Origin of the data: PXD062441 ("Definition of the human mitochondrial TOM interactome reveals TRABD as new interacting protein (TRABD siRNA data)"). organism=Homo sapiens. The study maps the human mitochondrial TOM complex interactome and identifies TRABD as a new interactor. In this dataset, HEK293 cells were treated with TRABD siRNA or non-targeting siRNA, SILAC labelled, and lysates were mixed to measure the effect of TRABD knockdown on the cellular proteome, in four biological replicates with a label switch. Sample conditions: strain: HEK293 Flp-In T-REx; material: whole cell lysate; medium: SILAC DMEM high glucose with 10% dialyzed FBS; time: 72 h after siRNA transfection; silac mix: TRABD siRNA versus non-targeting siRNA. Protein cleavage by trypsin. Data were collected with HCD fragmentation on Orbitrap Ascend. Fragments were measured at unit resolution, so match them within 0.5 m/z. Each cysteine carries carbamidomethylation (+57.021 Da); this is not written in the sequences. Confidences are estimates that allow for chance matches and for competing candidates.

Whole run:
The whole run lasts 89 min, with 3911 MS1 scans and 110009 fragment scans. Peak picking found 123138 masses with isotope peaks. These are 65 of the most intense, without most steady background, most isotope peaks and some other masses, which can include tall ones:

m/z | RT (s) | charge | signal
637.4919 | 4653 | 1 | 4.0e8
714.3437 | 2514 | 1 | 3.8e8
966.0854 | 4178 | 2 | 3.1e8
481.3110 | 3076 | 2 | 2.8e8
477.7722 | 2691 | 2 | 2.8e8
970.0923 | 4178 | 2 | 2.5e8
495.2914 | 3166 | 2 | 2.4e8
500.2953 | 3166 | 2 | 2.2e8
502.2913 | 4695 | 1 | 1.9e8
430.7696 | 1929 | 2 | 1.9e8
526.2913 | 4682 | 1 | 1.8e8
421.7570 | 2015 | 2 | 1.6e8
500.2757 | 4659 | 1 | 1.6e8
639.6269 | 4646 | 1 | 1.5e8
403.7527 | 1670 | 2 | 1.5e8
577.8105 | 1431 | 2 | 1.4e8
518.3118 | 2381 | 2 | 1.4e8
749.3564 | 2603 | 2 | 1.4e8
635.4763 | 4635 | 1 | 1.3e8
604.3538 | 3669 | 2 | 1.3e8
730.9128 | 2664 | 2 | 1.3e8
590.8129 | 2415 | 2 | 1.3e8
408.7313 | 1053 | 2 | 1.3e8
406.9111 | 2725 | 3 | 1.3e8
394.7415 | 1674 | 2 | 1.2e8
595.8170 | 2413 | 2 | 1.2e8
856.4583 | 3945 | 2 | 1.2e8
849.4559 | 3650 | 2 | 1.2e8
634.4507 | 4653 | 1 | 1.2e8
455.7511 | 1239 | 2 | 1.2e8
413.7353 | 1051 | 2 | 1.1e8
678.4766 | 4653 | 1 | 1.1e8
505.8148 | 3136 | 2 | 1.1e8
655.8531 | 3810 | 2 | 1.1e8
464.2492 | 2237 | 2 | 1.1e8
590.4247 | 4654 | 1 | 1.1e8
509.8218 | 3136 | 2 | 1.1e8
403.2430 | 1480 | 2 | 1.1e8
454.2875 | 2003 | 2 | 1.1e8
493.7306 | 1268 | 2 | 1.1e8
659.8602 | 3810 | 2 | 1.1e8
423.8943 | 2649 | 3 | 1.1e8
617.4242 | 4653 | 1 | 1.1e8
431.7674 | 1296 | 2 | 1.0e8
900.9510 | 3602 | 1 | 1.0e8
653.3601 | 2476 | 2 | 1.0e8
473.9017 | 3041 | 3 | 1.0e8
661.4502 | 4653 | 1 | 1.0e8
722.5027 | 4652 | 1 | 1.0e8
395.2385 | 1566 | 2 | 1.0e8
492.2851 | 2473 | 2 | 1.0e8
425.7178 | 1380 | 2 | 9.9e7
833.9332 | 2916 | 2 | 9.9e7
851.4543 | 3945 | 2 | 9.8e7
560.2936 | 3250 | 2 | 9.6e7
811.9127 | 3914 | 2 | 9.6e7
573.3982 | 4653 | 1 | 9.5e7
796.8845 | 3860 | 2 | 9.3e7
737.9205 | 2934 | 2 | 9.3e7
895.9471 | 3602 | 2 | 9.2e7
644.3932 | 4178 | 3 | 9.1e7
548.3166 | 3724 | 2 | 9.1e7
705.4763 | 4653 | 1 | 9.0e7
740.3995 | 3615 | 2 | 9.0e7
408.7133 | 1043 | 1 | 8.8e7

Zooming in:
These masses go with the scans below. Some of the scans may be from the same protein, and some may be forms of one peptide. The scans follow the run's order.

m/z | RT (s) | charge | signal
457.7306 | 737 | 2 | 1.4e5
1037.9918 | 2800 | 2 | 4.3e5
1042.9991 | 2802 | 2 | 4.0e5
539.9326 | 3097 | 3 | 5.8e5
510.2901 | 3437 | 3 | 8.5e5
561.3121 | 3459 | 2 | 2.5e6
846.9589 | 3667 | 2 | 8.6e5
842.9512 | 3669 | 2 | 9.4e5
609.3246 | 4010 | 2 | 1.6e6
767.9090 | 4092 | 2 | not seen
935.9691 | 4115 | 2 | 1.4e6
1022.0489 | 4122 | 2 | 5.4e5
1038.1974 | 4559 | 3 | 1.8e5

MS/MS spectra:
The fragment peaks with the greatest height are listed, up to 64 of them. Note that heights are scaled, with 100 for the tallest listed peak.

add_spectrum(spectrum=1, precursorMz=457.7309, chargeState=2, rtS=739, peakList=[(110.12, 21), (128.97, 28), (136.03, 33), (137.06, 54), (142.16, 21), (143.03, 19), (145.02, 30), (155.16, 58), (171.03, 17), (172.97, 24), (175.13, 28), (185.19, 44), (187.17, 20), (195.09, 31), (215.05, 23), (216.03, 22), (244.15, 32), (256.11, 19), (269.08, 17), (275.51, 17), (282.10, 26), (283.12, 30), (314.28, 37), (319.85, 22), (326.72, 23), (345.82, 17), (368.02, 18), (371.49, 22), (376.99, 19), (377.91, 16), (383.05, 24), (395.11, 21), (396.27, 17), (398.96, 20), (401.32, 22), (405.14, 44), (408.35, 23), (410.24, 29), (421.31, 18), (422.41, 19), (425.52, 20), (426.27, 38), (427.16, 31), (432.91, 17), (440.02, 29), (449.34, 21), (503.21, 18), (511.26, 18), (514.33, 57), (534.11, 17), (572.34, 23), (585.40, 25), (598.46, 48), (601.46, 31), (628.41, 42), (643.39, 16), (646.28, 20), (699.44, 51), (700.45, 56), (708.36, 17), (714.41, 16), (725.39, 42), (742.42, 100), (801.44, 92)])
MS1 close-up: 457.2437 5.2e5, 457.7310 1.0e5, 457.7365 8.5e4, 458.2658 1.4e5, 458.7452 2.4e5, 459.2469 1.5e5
Proposed peptides: {"ATNNSLER(+10.01)": "confident"}
Explained peaks:
  155.16 b2-H2O
  185.19 y1
  269.08 b3-H2O
  314.28 y2
  401.32 b4
  410.24 y3-NH3
  422.41 y7 2+
  514.33 y4
  601.46 b6
  628.41 y5
  742.42 y6

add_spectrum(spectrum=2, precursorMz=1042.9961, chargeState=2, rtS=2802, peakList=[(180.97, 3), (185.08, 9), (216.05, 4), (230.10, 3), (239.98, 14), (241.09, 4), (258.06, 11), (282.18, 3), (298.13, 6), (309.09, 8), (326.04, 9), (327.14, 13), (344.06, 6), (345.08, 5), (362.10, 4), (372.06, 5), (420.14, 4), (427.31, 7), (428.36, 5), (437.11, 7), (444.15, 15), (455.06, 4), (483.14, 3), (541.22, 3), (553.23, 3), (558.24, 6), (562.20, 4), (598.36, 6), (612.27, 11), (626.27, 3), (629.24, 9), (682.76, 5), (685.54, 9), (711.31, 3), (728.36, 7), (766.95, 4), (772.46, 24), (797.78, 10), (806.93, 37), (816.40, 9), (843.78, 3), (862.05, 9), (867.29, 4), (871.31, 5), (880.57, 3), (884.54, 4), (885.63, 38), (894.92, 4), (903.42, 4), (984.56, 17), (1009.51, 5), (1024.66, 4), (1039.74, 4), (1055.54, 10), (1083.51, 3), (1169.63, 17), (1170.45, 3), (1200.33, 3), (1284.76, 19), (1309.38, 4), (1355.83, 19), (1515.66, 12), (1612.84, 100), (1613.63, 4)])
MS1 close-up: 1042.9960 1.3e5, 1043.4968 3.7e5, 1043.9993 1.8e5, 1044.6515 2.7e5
Proposed peptides: {"EQSQPCADNAVLSSGLTAAR(+10.01)": "confident"}
Explained peaks:
  185.08 y1
  230.10 a2
  239.98 b2-H2O
  258.06 b2
  309.09 y3-H2O
  327.14 y3 or b3-H2O
  455.06 b4-H2O
  541.22 y5
  553.23 b5-NH3
  598.36 y6
  685.54 y7
  772.46 y8
  806.93 y16 2+
  862.05 y17-H2O 2+
  885.63 y9
  984.56 y10
  1055.54 y11
  1083.51 b10-H2O
  1169.63 y12
  1170.45 y12 iso1
  1200.33 b11
  1284.76 y13
  1355.83 y14
  1515.66 y15
  1612.84 y16

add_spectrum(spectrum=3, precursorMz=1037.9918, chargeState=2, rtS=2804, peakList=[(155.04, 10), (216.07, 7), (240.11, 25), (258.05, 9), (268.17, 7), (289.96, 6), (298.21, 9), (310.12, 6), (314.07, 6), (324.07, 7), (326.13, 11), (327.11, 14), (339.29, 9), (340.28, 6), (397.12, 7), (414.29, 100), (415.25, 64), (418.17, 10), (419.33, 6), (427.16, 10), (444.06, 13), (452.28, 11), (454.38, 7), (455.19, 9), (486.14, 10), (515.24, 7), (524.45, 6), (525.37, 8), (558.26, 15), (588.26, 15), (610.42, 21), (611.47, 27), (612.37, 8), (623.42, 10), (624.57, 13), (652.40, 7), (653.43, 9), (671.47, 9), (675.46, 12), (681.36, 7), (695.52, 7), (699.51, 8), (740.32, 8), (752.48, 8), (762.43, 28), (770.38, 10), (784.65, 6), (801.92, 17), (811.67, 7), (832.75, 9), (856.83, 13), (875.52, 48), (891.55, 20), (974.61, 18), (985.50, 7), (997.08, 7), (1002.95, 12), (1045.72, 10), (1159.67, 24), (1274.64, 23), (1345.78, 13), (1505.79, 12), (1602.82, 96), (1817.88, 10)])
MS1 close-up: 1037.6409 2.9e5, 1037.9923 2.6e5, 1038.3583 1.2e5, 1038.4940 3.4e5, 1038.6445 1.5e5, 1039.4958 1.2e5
Relative to scan 2, the neutral mass is about 10.01 Da lighter. Recurring here: scan 2's b2. Shifted by that mass: that scan's y6 to 588.26, y7 to 675.46, y8 to 762.43, y9 to 875.52, y10 to 974.61.
Proposed peptides: {"EQSQPCADNAVLSSGLTAAR": "confident"}
Explained peaks:
  240.11 b2-H2O
  258.05 b2
  327.11 b3-H2O
  418.17 y4
  455.19 b4-H2O
  588.26 y6
  675.46 y7
  762.43 y8
  801.92 y16 2+
  875.52 y9
  974.61 y10
  1045.72 y11
  1159.67 y12
  1274.64 y13
  1345.78 y14
  1505.79 y15
  1602.82 y16
  1817.88 y18

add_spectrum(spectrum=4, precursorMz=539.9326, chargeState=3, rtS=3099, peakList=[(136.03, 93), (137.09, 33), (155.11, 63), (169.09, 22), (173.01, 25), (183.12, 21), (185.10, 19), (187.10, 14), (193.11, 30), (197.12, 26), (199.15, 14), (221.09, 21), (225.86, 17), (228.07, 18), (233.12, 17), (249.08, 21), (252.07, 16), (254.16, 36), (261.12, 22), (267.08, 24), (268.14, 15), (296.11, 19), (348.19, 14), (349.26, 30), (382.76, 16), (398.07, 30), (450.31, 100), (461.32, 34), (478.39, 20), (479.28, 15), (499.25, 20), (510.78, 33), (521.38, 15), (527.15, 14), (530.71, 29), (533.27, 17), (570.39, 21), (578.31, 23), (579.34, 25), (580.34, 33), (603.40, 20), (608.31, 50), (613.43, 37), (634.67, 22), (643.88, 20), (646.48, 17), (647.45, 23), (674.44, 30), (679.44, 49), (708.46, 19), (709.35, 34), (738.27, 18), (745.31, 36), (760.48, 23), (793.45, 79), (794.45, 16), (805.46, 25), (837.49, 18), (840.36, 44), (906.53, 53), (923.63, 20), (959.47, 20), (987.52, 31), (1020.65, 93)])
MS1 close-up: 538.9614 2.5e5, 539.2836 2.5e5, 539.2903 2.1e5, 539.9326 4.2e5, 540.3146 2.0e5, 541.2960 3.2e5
Proposed peptides: {"EAMEHPYFYPVVK(+8.01)": "confident"}
Explained peaks:
  136.03 Imm-Y
  155.11 y1
  173.01 a2
  183.12 b2-H2O
  225.86 y4 2+
  254.16 y2
  348.19 b6 2+
  450.31 y4
  461.32 b4
  510.78 y8 2+
  579.34 y9 2+
  613.43 y5
  643.88 y10 2+
  709.35 y11 2+
  745.31 y12 2+
  760.48 y6
  923.63 y7
  1020.65 y8

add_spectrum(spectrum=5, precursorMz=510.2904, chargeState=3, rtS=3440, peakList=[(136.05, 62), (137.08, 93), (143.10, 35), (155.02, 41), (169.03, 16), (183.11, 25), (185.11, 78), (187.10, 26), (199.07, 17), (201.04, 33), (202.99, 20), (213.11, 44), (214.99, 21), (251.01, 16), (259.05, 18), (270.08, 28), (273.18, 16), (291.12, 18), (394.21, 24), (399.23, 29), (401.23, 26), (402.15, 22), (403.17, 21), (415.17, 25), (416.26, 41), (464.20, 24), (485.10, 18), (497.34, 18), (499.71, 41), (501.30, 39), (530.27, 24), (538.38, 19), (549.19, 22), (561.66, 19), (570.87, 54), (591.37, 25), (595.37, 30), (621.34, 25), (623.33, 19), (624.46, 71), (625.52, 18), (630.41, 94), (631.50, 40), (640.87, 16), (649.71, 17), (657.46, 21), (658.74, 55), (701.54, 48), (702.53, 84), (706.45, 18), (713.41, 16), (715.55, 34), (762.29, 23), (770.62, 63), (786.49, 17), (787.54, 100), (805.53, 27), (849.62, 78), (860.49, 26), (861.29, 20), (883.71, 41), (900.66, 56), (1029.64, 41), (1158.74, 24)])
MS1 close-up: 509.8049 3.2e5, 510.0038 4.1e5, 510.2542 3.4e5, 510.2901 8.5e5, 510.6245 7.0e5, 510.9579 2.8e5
Proposed peptides: {"VLGTEELYGYLK(+8.01)K(+8.01)": "confident"}
Explained peaks:
  136.05 Imm-Y
  137.08 y1-H2O
  155.02 y1
  213.11 b2
  270.08 b3
  273.18 y2-H2O
  394.21 y6 2+
  621.34 y10-H2O 2+
  624.46 y5
  625.52 y5 iso1
  630.41 y10 2+
  658.74 y11 2+
  706.45 y12-H2O 2+
  715.55 y12 2+
  787.54 y6
  900.66 y7
  1029.64 y8
  1158.74 y9

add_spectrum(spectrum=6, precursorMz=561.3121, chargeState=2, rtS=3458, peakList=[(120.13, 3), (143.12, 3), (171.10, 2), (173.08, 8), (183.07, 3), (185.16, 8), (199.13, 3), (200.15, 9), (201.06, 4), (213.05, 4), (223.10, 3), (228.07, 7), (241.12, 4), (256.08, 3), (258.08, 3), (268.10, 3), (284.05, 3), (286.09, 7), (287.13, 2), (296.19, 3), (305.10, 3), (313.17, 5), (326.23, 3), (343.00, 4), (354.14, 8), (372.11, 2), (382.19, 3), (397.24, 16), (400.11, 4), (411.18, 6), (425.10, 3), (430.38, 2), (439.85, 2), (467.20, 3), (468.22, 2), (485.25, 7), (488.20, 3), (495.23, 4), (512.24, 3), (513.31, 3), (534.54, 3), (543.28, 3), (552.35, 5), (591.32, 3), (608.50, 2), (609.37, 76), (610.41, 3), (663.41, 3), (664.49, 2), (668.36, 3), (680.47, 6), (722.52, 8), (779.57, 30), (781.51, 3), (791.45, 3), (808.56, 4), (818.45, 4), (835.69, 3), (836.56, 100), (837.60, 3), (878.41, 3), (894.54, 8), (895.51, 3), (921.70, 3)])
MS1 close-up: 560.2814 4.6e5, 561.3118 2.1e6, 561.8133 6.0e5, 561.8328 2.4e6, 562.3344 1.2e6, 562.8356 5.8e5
Proposed peptides: {"DGLGGLPDIVR(+10.01)": "confident"}
Explained peaks:
  173.08 b2
  185.16 y1
  258.08 a3
  268.10 b3-H2O
  286.09 b3
  382.19 b5-H2O
  397.24 y3
  400.11 b5
  512.24 y4
  513.31 b6
  591.32 y5-H2O
  609.37 y5
  722.52 y6
  779.57 y7
  818.45 y8-H2O
  836.56 y8
  837.60 y8 iso1

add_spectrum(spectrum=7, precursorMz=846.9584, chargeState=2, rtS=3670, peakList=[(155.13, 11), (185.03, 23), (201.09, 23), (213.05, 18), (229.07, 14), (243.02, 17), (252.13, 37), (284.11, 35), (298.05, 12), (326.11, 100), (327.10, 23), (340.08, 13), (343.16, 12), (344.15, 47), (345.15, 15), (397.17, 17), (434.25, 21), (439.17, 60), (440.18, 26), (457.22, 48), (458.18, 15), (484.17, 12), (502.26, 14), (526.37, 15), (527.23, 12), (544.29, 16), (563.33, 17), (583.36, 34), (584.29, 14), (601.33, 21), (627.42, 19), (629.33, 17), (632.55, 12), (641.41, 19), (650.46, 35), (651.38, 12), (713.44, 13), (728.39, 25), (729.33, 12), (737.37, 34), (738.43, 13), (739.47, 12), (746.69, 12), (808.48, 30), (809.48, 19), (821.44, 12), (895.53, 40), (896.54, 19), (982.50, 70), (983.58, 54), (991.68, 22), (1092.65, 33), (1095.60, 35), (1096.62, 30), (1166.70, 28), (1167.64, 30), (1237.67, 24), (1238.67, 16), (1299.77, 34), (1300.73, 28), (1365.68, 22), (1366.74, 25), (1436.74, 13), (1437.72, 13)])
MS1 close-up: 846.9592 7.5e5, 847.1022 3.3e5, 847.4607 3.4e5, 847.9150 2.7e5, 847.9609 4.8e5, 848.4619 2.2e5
Proposed peptides: {"VEGTDVTGIEEVVIPK(+8.01)": "fairly confident"}
Explained peaks:
  155.13 y1
  201.09 a2
  229.07 b2
  252.13 y2
  484.17 b5-H2O
  502.26 b5
  563.33 y5
  583.36 b6-H2O
  584.29 b6-H2O iso1
  601.33 b6
  821.44 y7
  991.68 y9
  1092.65 y10

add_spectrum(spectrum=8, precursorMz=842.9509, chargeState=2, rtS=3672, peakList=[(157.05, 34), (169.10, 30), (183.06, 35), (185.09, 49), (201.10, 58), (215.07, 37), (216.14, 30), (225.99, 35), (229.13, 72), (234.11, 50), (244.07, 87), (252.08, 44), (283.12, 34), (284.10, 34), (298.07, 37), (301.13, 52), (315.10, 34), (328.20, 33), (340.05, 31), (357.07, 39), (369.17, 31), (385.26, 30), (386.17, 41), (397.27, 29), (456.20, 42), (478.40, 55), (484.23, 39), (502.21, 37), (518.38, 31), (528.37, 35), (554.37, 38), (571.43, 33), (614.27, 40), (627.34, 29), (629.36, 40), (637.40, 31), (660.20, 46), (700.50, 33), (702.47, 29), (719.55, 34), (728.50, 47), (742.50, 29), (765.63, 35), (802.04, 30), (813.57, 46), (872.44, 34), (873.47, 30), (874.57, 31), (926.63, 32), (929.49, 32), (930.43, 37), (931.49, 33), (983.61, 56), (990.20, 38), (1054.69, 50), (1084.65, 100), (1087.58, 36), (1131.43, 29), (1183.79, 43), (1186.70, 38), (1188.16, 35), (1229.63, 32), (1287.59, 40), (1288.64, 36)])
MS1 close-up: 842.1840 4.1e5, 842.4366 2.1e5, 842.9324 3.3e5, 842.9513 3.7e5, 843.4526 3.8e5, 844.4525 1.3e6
Compared with scan 7, this peptide measures about 8.01 Da lighter. The peaks in common include that scan's b2 and b5. Moved by the same mass: scan 7's y2 to 244.07, y7 to 813.57, y9 to 983.61, y10 to 1084.65.
Proposed peptides: {"VEGTDVTGIEEVVIPK": "confident"}
Explained peaks:
  201.10 a2
  229.13 b2
  244.07 y2
  357.07 y3
  369.17 b4-H2O
  456.20 y4
  484.23 b5-H2O
  502.21 b5
  700.50 y13 2+
  702.47 b7
  813.57 y7
  872.44 b9
  926.63 y8
  983.61 y9
  1084.65 y10
  1183.79 y11
  1229.63 b12

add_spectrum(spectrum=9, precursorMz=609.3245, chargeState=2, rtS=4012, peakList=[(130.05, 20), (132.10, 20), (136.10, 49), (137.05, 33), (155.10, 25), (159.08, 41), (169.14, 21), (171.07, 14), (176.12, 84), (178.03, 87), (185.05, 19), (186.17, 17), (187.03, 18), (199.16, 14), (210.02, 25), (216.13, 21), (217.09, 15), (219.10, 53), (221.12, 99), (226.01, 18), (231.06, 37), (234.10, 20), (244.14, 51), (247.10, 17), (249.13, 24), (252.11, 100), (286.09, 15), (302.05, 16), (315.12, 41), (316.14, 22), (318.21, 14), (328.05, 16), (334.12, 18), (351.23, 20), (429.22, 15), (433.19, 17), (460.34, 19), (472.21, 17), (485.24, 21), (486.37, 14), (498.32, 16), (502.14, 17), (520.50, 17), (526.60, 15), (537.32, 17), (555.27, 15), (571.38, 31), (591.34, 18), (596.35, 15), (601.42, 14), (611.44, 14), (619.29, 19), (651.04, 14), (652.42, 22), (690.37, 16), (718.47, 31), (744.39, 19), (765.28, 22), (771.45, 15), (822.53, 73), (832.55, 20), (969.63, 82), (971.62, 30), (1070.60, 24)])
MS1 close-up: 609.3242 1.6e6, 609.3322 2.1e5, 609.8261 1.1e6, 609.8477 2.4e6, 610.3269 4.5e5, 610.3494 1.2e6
Proposed peptides: {"FTFGLDWVPK(+8.01)": "confident"}
Explained peaks:
  155.10 y1
  159.08 Imm-W
  221.12 a2
  231.06 b2-H2O
  234.10 y2-H2O
  249.13 b2
  252.11 y2
  351.23 y3
  485.24 y8 2+
  537.32 y4
  652.42 y5
  765.28 y6
  822.53 y7
  969.63 y8
  1070.60 y9

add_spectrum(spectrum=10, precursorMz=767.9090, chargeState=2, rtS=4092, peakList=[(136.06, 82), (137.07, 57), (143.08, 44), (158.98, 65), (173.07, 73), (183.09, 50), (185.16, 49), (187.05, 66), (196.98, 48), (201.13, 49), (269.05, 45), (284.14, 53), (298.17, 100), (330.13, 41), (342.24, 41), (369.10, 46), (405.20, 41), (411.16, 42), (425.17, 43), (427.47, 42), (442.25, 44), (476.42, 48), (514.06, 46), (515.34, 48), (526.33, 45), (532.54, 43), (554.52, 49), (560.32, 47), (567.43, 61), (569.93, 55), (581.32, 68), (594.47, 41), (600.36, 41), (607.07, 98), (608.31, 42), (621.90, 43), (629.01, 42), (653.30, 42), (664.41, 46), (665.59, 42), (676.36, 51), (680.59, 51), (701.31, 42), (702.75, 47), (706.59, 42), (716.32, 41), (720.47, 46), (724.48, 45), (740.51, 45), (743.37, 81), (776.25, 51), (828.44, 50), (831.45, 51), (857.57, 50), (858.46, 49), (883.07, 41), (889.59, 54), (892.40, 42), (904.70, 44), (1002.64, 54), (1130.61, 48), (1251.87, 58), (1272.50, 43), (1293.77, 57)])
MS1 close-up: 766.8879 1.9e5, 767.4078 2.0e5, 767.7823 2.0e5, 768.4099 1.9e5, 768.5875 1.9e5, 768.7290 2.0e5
Proposed peptides: {"QLYQILTDFDIR(+10.01)": "confident"}
Explained peaks:
  136.06 Imm-Y
  185.16 y1
  298.17 y2
  405.20 b3
  515.34 b4-H2O
  560.32 y4
  776.25 y6
  889.59 y7
  1002.64 y8
  1130.61 y9
  1293.77 y10

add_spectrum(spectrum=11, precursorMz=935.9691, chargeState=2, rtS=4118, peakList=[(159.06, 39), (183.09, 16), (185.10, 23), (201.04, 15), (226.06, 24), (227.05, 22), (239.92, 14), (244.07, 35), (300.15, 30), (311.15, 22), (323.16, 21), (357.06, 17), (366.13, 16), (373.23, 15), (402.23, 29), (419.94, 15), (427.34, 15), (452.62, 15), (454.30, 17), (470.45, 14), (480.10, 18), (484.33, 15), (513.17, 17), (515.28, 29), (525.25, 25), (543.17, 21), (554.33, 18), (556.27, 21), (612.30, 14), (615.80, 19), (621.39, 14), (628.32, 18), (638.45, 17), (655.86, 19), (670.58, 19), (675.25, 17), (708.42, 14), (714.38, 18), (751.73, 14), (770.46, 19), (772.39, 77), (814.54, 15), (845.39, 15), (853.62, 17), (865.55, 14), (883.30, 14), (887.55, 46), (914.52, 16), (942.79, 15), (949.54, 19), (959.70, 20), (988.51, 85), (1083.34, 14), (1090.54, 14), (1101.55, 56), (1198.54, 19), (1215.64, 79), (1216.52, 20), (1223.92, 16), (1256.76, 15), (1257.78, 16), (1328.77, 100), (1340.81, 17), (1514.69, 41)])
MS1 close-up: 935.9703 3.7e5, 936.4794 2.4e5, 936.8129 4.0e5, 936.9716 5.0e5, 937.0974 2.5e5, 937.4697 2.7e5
Proposed peptides: {"ENLWLNLTDGSILCGR(+10.01)": "confident"}
Explained peaks:
  159.06 Imm-W
  185.10 y1
  226.06 b2-H2O
  244.07 b2
  357.06 b3
  402.23 y3
  515.28 y4
  525.25 b4-H2O
  543.17 b4
  628.32 y5
  770.46 b6
  772.39 y7
  814.54 y14 2+
  887.55 y8
  988.51 y9
  1101.55 y10
  1198.54 y11-NH3
  1215.64 y11
  1216.52 y11 iso1
  1328.77 y12
  1514.69 y13

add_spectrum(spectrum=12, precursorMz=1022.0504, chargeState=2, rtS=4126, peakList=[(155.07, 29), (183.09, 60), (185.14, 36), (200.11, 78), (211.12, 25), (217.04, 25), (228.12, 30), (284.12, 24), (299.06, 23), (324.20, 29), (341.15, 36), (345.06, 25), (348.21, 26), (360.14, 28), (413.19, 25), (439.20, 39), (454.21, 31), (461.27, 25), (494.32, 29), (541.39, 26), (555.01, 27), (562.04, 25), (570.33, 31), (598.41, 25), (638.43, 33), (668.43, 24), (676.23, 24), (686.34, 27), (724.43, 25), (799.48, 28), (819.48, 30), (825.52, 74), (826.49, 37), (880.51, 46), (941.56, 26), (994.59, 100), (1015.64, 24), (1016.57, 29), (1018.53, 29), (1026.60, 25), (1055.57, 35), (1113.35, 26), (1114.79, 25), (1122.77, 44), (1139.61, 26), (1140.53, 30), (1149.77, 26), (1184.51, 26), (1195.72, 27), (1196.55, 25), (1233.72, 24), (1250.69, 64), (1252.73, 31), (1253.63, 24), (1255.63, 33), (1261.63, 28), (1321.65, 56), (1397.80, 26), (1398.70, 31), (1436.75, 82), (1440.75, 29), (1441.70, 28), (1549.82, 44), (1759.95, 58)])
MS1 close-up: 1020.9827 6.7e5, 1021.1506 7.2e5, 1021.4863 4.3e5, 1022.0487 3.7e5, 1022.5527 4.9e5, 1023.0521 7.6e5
Proposed peptides: {"AVLPLLDAQQPCYLLYR(+10.01)": "confident"}
Explained peaks:
  185.14 y1
  284.12 b3
  348.21 y2
  461.27 y3
  494.32 b5
  562.04 y8 2+
  880.51 y14 2+ or y6-NH3
  994.59 y7
  1122.77 y8
  1233.72 y9-NH3
  1250.69 y9
  1321.65 y10
  1436.75 y11
  1549.82 y12
  1759.95 y14

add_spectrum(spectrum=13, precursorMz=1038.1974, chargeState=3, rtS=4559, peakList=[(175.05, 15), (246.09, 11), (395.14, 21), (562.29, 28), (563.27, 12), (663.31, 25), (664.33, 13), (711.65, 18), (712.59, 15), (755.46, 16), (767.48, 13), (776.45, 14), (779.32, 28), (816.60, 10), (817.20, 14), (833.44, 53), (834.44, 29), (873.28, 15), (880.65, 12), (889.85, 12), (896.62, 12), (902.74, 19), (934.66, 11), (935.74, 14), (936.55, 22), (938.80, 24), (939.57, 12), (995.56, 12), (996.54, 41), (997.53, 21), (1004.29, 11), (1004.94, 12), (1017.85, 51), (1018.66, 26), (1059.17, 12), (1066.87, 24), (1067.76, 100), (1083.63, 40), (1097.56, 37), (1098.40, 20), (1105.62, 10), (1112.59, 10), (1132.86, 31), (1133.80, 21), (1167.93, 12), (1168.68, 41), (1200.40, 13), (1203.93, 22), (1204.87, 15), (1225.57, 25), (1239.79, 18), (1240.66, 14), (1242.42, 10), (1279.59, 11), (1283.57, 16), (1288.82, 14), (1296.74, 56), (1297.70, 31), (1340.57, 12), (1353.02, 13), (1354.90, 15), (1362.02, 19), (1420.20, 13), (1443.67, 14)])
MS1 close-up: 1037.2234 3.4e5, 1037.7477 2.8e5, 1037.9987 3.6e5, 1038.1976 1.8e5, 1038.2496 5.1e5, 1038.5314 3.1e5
Proposed peptides: {"VSNSPSQAIEVVELASAFSLPICEGLTQR(+10.01)": "tentative"}
Explained peaks:
  873.28 y7
  995.56 b10-H2O
  996.54 b10-NH3
  997.53 b10-NH3 iso1
  1083.63 y9
  1112.59 b11
  1283.57 y11
  1340.57 b13

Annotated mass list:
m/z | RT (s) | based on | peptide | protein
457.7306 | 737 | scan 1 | ATNNSLER(+10.01) | USP5
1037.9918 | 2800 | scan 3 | EQSQPCADNAVLSSGLTAAR | CSNK2A2
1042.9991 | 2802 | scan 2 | EQSQPCADNAVLSSGLTAAR(+10.01) | CSNK2A2
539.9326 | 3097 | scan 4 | EAMEHPYFYPVVK(+8.01) | CSNK2A2
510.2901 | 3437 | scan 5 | VLGTEELYGYLK(+8.01)K(+8.01) | CSNK2A2
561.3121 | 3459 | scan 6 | DGLGGLPDIVR(+10.01) | USP5
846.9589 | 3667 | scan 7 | VEGTDVTGIEEVVIPK(+8.01) | PTCD3
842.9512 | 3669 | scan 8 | VEGTDVTGIEEVVIPK | PTCD3
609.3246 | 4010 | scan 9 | FTFGLDWVPK(+8.01) | USP5 (or a close relative)
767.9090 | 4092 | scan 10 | QLYQILTDFDIR(+10.01) | CSNK2A2
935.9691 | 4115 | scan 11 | ENLWLNLTDGSILCGR(+10.01) | USP5
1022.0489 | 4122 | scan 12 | AVLPLLDAQQPCYLLYR(+10.01) | TWF2
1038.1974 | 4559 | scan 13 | VSNSPSQAIEVVELASAFSLPICEGLTQR(+10.01) (only a guess) | PTCD3, if the peptide is right

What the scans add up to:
- Scans 1, 6, 9 and 11: 4 peptides of Ubiquitin carboxyl-terminal hydrolase 5 (USP5, P45974). These scans cover residues 134-144, 206-221, 576-585 and 747-754 of its 858 residues. 1 of the peptides could also come from a close relative.
- Scans 2, 3, 4, 5 and 10: 4 peptides of Casein kinase II subunit alpha' (CSNK2A2, P19784). These scans cover residues 124-135, 249-261 and 318-350 of its 350 residues.